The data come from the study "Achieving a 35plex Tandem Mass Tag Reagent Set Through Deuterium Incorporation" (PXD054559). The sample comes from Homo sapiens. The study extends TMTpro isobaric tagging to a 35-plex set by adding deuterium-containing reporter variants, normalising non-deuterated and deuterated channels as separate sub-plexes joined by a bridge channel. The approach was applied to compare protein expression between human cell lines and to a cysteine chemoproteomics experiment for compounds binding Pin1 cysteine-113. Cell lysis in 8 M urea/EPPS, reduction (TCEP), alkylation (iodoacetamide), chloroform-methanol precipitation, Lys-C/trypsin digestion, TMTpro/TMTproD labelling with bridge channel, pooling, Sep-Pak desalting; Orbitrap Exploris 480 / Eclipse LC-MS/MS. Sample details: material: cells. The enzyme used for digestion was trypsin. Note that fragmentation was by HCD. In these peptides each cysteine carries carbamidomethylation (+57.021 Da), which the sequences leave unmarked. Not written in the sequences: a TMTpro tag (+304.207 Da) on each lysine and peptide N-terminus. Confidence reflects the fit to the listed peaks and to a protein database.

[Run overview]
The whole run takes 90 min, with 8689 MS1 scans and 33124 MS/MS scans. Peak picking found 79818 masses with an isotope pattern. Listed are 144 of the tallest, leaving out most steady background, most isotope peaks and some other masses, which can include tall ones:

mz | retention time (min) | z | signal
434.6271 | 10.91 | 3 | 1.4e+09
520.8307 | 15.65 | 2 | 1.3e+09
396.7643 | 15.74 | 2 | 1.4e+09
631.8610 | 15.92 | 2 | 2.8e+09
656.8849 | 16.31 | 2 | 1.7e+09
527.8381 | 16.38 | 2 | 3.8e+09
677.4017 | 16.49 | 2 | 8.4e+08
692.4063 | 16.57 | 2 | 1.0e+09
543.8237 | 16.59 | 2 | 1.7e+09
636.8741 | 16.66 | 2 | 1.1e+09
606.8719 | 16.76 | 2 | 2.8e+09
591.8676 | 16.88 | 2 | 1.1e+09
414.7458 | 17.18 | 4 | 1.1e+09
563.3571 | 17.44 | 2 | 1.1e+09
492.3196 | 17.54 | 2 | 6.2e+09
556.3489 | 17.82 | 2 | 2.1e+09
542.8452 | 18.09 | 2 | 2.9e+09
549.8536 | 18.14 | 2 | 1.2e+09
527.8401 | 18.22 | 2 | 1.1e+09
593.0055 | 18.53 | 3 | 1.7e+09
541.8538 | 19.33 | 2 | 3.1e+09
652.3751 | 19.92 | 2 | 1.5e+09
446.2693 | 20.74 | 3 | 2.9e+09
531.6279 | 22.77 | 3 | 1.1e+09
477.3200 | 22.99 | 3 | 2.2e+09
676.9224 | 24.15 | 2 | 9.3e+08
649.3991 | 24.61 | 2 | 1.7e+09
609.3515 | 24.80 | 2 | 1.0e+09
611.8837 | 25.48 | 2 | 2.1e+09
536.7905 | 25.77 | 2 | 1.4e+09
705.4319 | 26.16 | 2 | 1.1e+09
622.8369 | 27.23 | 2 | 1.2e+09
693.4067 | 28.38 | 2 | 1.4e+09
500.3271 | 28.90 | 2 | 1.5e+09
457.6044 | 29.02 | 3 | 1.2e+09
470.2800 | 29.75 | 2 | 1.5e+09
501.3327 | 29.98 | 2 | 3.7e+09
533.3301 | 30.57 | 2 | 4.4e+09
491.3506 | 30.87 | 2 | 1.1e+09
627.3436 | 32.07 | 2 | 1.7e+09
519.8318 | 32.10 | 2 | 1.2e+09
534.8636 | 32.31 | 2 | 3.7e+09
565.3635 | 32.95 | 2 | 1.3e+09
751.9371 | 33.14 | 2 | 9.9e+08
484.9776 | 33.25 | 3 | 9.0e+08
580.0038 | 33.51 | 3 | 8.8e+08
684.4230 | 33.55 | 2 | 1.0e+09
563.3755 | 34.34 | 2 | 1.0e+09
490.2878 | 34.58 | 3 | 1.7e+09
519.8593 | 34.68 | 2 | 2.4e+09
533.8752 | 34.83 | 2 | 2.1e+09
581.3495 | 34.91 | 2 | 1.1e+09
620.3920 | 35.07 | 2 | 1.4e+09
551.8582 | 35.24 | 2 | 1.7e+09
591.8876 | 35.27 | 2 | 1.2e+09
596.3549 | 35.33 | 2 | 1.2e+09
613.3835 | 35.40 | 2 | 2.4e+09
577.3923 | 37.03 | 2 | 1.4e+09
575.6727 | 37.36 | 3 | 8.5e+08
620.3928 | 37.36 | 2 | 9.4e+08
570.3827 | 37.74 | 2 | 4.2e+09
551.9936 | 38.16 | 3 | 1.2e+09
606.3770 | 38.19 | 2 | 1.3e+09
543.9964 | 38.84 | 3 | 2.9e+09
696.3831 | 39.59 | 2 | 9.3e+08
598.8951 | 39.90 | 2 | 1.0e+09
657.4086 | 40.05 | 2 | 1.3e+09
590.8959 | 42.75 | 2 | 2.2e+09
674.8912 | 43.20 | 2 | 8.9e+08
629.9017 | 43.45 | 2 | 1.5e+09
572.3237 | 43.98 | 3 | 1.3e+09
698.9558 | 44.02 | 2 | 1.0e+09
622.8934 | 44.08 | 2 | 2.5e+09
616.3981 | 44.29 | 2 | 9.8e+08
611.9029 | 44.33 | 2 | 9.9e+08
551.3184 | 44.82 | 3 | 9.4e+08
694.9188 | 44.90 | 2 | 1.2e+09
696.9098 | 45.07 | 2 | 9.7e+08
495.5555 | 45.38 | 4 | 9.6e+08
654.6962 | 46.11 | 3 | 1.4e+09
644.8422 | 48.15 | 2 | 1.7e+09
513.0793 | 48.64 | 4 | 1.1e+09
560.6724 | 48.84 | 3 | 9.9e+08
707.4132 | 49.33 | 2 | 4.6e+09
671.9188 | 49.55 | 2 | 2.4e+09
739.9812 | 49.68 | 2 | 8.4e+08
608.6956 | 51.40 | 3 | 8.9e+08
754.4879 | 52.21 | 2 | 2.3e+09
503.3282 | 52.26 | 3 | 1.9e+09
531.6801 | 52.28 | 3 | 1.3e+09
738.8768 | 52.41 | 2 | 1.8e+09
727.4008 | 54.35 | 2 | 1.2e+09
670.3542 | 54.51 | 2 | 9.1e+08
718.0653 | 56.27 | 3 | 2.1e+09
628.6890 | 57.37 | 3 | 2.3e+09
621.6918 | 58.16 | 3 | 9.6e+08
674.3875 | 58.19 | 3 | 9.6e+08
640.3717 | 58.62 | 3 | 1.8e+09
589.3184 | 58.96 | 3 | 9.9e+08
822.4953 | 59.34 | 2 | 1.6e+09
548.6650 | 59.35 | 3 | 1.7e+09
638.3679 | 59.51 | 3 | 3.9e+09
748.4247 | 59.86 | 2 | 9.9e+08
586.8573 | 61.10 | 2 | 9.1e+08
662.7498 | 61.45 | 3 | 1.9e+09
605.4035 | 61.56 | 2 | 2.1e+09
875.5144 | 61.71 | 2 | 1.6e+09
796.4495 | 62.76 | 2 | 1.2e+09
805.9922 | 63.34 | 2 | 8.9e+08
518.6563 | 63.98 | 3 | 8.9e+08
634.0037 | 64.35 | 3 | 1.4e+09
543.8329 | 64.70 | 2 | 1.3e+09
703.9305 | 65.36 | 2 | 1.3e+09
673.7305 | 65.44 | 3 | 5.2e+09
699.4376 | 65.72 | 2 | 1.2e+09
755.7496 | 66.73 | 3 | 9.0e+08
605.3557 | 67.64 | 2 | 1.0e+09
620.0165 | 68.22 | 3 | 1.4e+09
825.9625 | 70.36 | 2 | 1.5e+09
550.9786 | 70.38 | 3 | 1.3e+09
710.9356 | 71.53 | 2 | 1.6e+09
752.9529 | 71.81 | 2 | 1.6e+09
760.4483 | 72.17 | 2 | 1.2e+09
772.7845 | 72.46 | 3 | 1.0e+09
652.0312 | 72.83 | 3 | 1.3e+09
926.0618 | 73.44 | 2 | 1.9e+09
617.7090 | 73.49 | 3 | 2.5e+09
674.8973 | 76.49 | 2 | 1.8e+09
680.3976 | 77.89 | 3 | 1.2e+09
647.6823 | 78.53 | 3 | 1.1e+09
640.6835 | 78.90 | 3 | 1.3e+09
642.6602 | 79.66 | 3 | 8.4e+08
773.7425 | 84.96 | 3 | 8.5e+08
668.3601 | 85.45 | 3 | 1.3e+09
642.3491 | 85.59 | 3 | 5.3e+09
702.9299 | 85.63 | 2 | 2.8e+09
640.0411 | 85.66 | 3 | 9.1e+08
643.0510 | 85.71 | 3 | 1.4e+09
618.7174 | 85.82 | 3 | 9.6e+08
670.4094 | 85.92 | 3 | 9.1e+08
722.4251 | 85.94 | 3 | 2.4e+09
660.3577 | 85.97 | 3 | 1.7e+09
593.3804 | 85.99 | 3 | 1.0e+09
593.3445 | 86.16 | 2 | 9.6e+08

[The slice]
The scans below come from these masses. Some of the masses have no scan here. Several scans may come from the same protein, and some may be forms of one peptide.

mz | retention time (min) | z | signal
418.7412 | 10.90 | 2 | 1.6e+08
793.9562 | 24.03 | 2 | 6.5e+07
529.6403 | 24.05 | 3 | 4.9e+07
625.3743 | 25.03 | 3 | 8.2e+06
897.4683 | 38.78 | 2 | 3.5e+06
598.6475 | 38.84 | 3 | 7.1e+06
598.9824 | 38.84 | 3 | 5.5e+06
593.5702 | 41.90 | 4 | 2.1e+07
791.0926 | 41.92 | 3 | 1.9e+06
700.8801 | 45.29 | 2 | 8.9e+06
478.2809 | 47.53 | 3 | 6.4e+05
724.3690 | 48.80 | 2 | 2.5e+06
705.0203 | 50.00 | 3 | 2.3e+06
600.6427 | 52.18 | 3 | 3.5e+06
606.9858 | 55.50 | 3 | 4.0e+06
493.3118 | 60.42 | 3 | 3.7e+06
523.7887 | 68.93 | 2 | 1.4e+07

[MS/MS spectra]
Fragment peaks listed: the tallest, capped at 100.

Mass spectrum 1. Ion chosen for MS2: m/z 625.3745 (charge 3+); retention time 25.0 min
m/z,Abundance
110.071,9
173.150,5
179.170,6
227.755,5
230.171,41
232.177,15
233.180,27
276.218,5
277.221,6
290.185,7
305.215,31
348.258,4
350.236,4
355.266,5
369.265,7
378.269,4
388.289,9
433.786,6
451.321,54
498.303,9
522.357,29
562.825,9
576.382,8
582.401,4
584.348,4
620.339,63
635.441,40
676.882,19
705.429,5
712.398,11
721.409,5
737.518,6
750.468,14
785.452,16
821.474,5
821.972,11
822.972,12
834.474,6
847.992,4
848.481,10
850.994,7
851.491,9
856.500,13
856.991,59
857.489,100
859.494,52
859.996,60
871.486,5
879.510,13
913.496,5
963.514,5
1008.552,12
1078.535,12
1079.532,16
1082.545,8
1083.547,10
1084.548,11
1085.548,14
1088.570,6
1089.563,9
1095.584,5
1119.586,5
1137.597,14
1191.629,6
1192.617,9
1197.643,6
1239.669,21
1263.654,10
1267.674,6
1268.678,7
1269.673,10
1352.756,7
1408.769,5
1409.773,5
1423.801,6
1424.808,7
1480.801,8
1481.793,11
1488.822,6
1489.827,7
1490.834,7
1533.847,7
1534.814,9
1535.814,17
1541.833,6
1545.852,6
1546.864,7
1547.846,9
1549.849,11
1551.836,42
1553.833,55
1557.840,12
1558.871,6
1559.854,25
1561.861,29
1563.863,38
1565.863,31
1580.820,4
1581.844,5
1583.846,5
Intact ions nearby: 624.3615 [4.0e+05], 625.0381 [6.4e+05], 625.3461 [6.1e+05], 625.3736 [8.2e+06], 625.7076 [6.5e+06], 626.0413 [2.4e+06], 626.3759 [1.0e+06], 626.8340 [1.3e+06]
Peak labels:
305.215	cleaved tag
369.265	b1++
433.786	b2++
451.321	y1
498.303	b3++
522.357	y2
562.825	b4++
620.339	b5++
635.441	y3
676.882	b6++
712.398	b7++
737.518	b1
750.468	y4
879.510	y5
1008.552	y6
1119.586	y7-H2O
1137.597	y7
1239.669	b5
1352.756	b6
1423.801	b7
1424.808	b7 iso1
Shortlist:
* KEEEDLAK, probability 99%

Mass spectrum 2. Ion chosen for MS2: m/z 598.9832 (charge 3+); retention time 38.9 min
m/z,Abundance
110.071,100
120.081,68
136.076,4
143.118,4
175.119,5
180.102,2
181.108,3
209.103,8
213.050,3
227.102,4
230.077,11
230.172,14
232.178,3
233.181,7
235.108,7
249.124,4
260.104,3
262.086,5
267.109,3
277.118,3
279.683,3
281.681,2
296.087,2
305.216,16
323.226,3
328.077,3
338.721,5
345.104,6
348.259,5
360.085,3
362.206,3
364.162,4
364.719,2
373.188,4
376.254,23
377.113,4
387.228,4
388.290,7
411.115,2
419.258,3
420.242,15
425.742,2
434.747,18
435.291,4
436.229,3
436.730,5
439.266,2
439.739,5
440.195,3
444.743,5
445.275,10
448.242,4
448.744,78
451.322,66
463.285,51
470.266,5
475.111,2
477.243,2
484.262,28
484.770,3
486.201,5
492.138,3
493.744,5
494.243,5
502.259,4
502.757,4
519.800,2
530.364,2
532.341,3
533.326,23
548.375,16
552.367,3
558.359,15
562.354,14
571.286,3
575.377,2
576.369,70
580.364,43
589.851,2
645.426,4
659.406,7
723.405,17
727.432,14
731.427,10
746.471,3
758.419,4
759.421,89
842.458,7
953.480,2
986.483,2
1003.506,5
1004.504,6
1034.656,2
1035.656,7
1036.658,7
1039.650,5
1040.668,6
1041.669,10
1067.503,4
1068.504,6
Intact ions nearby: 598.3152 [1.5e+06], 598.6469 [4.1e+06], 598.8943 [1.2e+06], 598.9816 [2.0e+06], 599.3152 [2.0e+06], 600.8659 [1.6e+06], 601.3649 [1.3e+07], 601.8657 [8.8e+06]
Peak labels:
120.081	imm F
281.681	y2-H2O++
305.216	cleaved tag
345.104	internal NDD
348.259	a1
376.254	b1
377.113	internal M(ox)ND
435.291	a2
445.275	b2-H2O
451.322	y1
463.285	b2
492.138	internal M(ox)NDD
548.375	a3
558.359	b3-H2O
562.354	y2-H2O
576.369	b3
580.364	y2
659.406	b4-CH4SO
723.405	b4
727.432	y3
842.458	y4
1003.506	b7-CH4SO
1004.504	b7-CH4SO iso1
1067.503	b7
1068.504	b7 iso1
Shortlist:
* ASLM(ox)NDDFEK via the M+1 peak, probability 99%

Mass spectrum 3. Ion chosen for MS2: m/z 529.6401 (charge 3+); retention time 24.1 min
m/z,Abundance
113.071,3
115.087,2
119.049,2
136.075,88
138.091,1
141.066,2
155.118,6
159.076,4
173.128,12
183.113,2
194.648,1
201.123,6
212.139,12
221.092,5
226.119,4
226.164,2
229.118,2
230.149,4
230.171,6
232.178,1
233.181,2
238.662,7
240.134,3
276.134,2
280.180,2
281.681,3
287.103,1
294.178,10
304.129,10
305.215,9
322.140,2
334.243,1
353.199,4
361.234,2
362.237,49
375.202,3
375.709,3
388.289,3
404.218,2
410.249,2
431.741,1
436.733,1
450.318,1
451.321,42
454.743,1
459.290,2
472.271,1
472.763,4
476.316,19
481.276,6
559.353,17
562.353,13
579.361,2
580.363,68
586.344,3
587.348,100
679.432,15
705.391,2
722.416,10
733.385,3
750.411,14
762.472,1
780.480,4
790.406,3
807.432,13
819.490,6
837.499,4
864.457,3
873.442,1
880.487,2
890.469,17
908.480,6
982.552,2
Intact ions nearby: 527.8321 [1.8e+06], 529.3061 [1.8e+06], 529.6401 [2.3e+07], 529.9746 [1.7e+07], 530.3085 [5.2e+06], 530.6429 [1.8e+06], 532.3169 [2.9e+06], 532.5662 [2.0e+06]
Peak labels:
136.075	imm Y
141.066	internal GT-H2O
159.076	internal GT
173.128	internal TV-CO
183.113	internal TV-H2O
201.123	internal TV
221.092	internal YG
226.119	internal PQ
226.164	y1++
229.118	internal VE
281.681	y2-H2O++
304.129	internal YGT-H2O
305.215	cleaved tag
322.140	internal YGT
334.243	a1
362.237	b1
410.249	y5-H2O++
451.321	y1
459.290	b2
559.353	a3
562.353	y2-H2O
580.363	y2
587.348	b3
679.432	y3
722.416	a4
733.385	b4-NH3
750.411	b4
762.472	y4-H2O
780.480	y4
790.406	b5-NH3
807.432	b5
819.490	y5-H2O
837.499	y5
880.487	a6
890.469	b6-H2O
908.480	b6
982.552	y6-H2O
Shortlist:
* GPQYGTVEK, probability 99%

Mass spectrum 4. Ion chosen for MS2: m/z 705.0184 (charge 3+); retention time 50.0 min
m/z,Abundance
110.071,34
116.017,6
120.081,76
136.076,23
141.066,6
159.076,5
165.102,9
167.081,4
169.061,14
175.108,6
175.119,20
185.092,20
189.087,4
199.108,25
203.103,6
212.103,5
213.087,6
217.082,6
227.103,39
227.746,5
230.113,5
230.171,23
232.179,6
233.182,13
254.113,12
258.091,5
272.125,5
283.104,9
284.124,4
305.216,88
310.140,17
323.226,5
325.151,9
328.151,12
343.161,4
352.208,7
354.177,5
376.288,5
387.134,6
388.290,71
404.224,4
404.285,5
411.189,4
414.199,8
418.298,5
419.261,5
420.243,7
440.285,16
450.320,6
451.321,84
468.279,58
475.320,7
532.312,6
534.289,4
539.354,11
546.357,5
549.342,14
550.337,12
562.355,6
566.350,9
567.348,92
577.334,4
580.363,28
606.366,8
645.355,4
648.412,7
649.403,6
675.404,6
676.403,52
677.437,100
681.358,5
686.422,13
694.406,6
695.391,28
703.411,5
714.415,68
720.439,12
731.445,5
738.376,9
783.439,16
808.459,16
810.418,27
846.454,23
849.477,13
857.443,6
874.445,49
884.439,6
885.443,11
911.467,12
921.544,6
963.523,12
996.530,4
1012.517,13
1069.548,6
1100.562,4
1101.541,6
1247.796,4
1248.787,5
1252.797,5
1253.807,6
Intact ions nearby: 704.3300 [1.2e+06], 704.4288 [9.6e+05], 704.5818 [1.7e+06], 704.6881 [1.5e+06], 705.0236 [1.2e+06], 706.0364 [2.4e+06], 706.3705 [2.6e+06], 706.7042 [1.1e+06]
Peak labels:
120.081	imm F
136.076	imm Y
305.216	cleaved tag
310.140	internal PET-H2O
328.151	internal PET
387.134	internal CPE
440.285	a1
451.321	y1
468.279	b1
539.354	a2
549.342	b2-H2O
562.355	y2-H2O
567.348	b2
580.363	y2
686.422	a3
695.391	y3
714.415	b3
810.418	y4
846.454	a4
874.445	b4
911.467	y5
1012.517	y6
Shortlist:
* YVFCPETTDDEK via the M+1 peak, probability 99%

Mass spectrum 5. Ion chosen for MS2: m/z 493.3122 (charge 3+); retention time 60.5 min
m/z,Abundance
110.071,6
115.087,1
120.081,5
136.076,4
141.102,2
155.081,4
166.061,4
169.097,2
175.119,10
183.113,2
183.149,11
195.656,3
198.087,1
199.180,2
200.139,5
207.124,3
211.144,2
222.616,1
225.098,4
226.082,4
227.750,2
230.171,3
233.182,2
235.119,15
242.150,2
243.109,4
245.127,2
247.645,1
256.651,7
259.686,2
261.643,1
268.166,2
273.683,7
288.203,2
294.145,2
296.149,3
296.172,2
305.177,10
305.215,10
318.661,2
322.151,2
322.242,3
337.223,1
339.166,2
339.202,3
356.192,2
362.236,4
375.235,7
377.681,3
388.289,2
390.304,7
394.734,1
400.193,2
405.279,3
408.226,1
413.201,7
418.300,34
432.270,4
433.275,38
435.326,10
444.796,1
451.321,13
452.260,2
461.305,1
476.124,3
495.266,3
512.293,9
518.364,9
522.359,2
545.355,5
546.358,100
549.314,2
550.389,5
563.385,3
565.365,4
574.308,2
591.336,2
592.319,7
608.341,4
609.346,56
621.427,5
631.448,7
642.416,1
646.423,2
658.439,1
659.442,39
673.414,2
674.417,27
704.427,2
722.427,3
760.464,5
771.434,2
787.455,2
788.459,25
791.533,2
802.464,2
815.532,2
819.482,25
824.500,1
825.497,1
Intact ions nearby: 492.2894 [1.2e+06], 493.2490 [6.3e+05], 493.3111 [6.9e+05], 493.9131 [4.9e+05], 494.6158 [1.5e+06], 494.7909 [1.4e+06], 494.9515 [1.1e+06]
Peak labels:
110.071	imm H
175.119	y1
183.149	internal IP-CO
207.124	internal PH-CO
211.144	internal IP
225.098	internal HS
235.119	internal PH
242.150	internal QI
247.645	y4-H2O++
256.651	y4++
288.203	y2
296.172	y5-H2O++
305.177	y5++
305.215	cleaved tag
322.151	internal PHS
339.202	internal QIP
375.235	y3
390.304	a1
418.300	b1
495.266	y4-NH3
512.293	y4
518.364	a2
546.358	b2
591.336	y5-H2O
592.319	y5-NH3
609.346	y5
631.448	a3
642.416	b3-NH3
659.442	b3
704.427	y6-H2O
722.427	y6
802.464	y7-NH3
819.482	y7
Shortlist:
* LQIPIPHSLR, probability 99%

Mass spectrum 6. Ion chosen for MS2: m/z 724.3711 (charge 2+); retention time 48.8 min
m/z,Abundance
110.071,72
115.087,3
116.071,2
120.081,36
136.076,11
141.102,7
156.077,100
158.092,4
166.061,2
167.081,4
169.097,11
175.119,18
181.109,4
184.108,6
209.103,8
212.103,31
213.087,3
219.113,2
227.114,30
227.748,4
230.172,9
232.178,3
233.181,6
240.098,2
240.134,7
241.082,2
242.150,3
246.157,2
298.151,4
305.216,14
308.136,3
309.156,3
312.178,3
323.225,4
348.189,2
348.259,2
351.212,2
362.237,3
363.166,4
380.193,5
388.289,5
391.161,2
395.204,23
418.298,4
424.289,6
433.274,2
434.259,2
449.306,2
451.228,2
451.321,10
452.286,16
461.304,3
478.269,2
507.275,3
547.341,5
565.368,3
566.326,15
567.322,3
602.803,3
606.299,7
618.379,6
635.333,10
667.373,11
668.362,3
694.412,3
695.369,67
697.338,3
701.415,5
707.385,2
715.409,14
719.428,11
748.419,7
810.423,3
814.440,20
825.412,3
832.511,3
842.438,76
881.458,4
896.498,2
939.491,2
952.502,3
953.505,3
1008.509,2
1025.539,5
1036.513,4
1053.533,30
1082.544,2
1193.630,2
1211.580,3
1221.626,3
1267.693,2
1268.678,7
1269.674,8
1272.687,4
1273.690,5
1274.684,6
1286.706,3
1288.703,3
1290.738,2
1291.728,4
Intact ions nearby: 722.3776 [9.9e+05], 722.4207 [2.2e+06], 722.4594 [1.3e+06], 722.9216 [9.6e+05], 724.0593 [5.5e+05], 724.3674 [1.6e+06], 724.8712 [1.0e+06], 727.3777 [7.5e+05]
Peak labels:
110.071	imm H
120.081	imm F
141.102	internal PA-CO
156.077	y1
169.097	internal PA
184.108	internal PN-CO
209.103	y2-H2O
212.103	internal PN
227.114	y2
240.134	internal PAA
298.151	y3
305.216	cleaved tag
309.156	internal PNP
380.193	internal PNPA
391.161	internal NEF
395.204	y4
424.289	a1
451.228	internal PNPAA
452.286	b1
566.326	b2
606.299	y6
667.373	a3
695.369	b3
814.440	a4
825.412	b4-NH3
842.438	b4
939.491	b5
1025.539	a6
1036.513	b6-NH3
1053.533	b6
1193.630	a8
1221.626	b8
Shortlist:
* FNEFPNPAAH, probability 99%

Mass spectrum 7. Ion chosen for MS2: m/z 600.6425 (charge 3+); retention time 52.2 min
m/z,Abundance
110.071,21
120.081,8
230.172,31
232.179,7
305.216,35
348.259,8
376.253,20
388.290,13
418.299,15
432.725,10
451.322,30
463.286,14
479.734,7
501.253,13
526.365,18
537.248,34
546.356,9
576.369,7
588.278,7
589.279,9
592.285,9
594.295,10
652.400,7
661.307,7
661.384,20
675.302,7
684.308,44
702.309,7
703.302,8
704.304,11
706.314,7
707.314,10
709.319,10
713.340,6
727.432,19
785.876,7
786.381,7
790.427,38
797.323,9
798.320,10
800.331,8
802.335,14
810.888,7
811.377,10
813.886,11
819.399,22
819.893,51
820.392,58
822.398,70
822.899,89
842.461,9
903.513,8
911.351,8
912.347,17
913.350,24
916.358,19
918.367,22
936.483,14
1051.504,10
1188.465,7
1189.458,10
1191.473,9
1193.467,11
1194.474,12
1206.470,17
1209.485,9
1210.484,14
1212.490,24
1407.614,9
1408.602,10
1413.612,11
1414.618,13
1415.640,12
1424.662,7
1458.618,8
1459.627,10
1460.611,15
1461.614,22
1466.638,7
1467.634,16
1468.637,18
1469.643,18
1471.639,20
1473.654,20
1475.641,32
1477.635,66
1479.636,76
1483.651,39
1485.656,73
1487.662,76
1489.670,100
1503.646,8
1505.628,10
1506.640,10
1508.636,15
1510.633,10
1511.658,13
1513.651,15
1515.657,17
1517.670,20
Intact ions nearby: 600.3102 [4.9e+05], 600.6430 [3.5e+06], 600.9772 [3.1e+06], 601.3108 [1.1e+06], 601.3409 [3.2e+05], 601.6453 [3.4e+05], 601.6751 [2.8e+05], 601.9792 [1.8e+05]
Peak labels:
120.081	imm F
305.216	cleaved tag
348.259	a1
376.253	b1
432.725	y4++
451.322	y1
463.286	b2
576.369	b3
727.432	y3
936.483	b6
1424.662	y9
Shortlist:
* ASLMNDDFEK with a sodium ion in place of a proton (+21.982 Da) (unlocalised), probability 40%

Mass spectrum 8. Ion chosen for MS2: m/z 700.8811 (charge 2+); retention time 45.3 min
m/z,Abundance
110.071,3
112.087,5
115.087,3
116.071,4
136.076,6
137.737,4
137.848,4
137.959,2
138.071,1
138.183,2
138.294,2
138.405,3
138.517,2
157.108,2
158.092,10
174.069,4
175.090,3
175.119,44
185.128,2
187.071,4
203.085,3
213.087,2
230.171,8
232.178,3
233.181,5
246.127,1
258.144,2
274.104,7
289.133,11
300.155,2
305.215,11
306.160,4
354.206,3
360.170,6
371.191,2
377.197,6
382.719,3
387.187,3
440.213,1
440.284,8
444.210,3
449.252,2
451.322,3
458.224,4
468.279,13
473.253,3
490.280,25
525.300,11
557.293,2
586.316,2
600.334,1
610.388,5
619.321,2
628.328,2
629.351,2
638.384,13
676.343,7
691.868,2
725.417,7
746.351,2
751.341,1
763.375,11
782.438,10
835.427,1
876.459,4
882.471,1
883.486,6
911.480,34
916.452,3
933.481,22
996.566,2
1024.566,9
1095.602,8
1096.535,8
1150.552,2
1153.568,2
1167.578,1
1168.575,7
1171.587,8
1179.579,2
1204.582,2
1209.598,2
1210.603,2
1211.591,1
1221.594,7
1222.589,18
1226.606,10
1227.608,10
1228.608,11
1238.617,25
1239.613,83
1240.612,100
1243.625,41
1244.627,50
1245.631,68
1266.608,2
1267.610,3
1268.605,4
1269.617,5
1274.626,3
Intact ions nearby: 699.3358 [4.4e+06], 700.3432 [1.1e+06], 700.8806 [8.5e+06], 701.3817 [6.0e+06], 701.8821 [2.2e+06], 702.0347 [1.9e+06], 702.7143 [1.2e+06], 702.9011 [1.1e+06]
Peak labels:
112.087	imm R-NH3
136.076	imm Y
157.108	y1-H2O
158.092	y1-NH3
175.119	y1
258.144	internal GIS
274.104	internal SGE
289.133	y2-NH3
300.155	internal GEL
305.215	cleaved tag
306.160	y2
360.170	y3-NH3
371.191	internal GELA
377.197	y3
387.187	internal ISGE
440.284	a1
468.279	b1
473.253	y4-NH3
490.280	y4
525.300	b2
610.388	a3
619.321	y5
638.384	b3
676.343	y6
691.868	parent-H2O++
725.417	b4
746.351	y7-NH3
763.375	y7
782.438	b5
876.459	y8
883.486	a6
911.480	b6
916.452	y9-NH3
933.481	y9
996.566	a7
1024.566	b7
1095.602	b8
Shortlist:
* YGISGELAMR, probability 99%

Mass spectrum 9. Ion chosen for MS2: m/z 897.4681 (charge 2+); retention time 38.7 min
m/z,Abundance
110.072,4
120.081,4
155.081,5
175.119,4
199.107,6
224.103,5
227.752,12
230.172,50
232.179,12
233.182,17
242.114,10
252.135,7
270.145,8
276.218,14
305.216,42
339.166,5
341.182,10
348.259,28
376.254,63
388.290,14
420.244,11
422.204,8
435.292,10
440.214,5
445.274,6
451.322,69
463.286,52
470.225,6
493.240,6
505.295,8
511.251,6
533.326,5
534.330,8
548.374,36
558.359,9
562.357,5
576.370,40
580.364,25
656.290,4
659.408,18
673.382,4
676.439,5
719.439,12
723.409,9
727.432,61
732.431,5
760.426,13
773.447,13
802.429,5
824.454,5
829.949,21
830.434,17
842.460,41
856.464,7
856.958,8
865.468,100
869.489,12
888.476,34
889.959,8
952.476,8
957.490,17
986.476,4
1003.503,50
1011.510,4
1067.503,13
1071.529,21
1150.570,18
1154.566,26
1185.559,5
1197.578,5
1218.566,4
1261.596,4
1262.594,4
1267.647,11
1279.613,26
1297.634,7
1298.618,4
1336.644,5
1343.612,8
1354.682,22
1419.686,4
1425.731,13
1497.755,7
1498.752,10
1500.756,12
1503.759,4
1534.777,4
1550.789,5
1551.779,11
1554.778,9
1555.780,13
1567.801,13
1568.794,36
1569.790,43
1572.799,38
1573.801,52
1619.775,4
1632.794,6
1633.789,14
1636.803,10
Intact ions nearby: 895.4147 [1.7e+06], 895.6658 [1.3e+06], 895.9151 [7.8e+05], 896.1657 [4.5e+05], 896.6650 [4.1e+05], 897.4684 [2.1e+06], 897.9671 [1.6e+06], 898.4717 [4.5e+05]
Peak labels:
120.081	imm F
305.216	cleaved tag
348.259	a1
376.254	b1
435.292	a2
445.274	b2-H2O
451.322	y1
463.286	b2
548.374	a3
558.359	b3-H2O
562.357	y2-H2O
576.370	b3
580.364	y2
659.408	b4-CH4SO
723.409	b4
727.432	y3
773.447	b5-CH4SO
824.454	y4-H2O
842.460	y4
865.468	parent-CH4SO++
888.476	b6-CH4SO
952.476	b6
957.490	y5
1003.503	b7-CH4SO
1067.503	b7
1071.529	y6
1150.570	b8-CH4SO
1154.566	y7-CH4SO
1218.566	y7
1267.647	y8-CH4SO
1279.613	b9-CH4SO
1343.612	b9
1354.682	y9-CH4SO
Shortlist:
* ASLM(ox)NDDFEK, probability 99%

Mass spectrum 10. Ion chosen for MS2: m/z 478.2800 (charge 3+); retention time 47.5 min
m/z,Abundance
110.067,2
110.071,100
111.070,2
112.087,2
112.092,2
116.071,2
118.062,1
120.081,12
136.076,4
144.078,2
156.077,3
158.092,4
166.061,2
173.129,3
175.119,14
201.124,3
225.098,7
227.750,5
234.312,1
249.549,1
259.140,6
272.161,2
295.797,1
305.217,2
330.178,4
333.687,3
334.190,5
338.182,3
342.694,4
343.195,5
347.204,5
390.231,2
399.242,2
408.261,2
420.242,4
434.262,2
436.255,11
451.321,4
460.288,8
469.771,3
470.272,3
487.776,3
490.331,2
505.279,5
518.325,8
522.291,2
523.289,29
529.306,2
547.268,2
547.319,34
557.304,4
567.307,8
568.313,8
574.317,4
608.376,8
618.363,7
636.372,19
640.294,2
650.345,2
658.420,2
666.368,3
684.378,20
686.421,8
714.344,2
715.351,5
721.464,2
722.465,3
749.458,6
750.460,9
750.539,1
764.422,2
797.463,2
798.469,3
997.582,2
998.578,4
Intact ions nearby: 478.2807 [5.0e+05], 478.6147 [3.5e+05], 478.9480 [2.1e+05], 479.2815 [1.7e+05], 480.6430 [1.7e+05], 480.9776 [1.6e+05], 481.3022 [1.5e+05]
Peak labels:
110.071	imm H
112.087	imm R-NH3
158.092	y1-NH3
173.129	internal SL-CO
175.119	y1
201.124	internal SL
225.098	internal HS
259.140	y2-NH3
272.161	internal SIA
305.217	cleaved tag
330.178	y3-NH3
333.687	y6-H2O++
338.182	internal IHS
342.694	y6++
347.204	y3
390.231	y7-H2O++
408.261	a1
436.255	b1
460.288	y4
505.279	b2-H2O
523.289	b2
529.306	y5-H2O
547.319	y5
608.376	a3
618.363	b3-H2O
636.372	b3
666.368	y6-H2O
684.378	y6
721.464	a4
749.458	b4
797.463	y7
997.582	y9
Shortlist:
* MSLIHSIATR, probability 99%

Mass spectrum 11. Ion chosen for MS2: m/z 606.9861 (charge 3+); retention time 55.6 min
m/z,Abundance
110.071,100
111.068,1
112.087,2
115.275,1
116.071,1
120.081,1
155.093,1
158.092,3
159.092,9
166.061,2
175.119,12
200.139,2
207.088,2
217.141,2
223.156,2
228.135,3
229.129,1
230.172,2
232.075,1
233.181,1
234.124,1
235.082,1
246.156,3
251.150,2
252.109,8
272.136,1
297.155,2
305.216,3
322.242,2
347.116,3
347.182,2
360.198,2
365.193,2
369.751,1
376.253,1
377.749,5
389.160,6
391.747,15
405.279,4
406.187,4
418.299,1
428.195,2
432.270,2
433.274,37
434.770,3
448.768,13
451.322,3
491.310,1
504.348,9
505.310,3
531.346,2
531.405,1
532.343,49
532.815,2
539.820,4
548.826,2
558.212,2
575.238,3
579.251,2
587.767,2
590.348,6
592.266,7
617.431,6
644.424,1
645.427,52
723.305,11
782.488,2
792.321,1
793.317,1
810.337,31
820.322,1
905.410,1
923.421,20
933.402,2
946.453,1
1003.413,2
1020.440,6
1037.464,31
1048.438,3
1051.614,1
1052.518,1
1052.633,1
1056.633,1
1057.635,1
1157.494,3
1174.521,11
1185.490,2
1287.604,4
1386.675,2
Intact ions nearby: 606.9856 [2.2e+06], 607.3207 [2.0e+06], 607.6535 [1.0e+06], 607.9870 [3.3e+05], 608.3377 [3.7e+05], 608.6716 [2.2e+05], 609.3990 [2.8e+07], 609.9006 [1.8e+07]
Peak labels:
110.071	imm H
112.087	imm R-NH3
158.092	y1-NH3
159.092	imm W
175.119	y1
200.139	internal NL-CO
223.156	internal LH-CO
228.135	internal NL
229.129	y2-NH3
232.075	internal CA
246.156	y2
251.150	internal LH
252.109	internal HN
305.216	cleaved tag
347.116	internal WC
365.193	internal LHN
389.160	y3-NH3
391.747	b4++
405.279	a1
406.187	y3
433.274	b1
448.768	b5++
504.348	a2
505.310	b6++
532.343	b2
539.820	b7-H2O++
548.826	b7++
575.238	y4-NH3
579.251	y9-NH3++
587.767	y9++
592.266	y4
617.431	a3
645.427	b3
723.305	y5
782.488	b4
792.321	y6-H2O
793.317	y6-NH3
810.337	y6
905.410	y7-H2O
923.421	y7
1020.440	y8-NH3
1037.464	y8
1157.494	y9-NH3
1174.521	y9
1287.604	y10
1386.675	y11
Shortlist:
* QVLHNLSMWCAR, probability 99%

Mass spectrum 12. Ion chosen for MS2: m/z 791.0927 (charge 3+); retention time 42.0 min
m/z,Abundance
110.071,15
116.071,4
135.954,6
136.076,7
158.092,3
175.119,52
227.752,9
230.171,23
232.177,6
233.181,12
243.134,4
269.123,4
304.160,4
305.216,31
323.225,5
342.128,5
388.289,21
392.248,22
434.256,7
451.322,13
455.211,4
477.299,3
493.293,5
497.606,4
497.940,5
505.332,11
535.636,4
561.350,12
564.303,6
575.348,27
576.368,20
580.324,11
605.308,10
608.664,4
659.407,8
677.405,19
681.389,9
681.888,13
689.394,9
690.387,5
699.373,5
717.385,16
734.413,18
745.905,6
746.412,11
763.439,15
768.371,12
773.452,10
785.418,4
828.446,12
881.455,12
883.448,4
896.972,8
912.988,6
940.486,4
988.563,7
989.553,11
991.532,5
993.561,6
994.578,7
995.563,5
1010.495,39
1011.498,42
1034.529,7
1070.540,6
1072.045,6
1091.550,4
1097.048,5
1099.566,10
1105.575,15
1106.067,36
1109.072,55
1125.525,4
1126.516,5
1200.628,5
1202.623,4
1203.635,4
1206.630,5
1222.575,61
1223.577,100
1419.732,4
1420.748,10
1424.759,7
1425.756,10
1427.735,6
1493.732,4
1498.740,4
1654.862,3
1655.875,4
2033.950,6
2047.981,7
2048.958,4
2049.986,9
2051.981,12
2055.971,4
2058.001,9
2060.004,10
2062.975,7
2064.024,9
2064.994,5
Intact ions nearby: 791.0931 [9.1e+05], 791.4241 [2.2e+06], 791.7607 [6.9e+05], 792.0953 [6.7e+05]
Peak labels:
110.071	imm H
136.076	imm Y
158.092	y1-NH3
175.119	y1
304.160	y2
305.216	cleaved tag
342.128	internal PDE
392.248	b1
455.211	internal PDEI
493.293	b2
575.348	b5++
580.324	b3
605.308	y5
681.389	b7++
681.888	b7++ iso1
689.394	a4
699.373	b4-H2O
717.385	b4
745.905	b8++
746.412	b8++ iso1
768.371	y6
785.418	parent-NH3+++
881.455	y7
1010.495	y8
1011.498	y8 iso1
1125.525	y9
1222.575	y10
1654.862	y11
1655.875	y11 iso1
Shortlist:
* STSHKPDEIYGMIER, probability 99%

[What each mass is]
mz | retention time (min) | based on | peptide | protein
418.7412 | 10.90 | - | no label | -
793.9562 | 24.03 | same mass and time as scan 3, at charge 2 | GPQYGTVEK | PACSIN2
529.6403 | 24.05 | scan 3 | GPQYGTVEK | PACSIN2
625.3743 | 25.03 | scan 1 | KEEEDLAK | STAM
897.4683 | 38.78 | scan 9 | ASLM(ox)NDDFEK | PACSIN2
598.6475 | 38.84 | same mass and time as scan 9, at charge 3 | ASLM(ox)NDDFEK | PACSIN2
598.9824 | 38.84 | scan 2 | ASLM(ox)NDDFEK via the M+1 peak | PACSIN2
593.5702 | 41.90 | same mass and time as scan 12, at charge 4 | STSHKPDEIYGMIER | METTL3
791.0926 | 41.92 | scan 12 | STSHKPDEIYGMIER | METTL3
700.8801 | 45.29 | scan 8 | YGISGELAMR | ABCF3
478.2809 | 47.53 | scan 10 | MSLIHSIATR | MED23
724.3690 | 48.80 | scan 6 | FNEFPNPAAH | MED23
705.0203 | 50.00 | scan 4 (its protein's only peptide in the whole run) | YVFCPETTDDEK via the M+1 peak | RABGEF1 (rests on one peptide)
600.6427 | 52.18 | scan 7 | ASLMNDDFEK, carrying a sodium ion in place of a proton (+21.982 Da) at an undetermined site (only a guess) | PACSIN2, if the peptide is right
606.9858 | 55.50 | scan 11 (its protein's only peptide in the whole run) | QVLHNLSMWCAR | RFC1 (rests on one peptide)
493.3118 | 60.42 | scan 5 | LQIPIPHSLR | MED23
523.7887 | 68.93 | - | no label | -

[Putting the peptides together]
- Scans 2, 3 and 9: 2 peptides of Protein kinase C and casein kinase substrate in neurons protein 2 (PACSIN2, Q9UNF0). These scans cover residues 73-81 and 102-111 of its 486 residues. Scan 7 may belong here too.
- Scans 5, 6 and 10: 3 peptides of Mediator of RNA polymerase II transcription subunit 23 (MED23, Q9ULK4). These scans cover residues 443-452, 537-546 and 1094-1103 of its 1368 residues.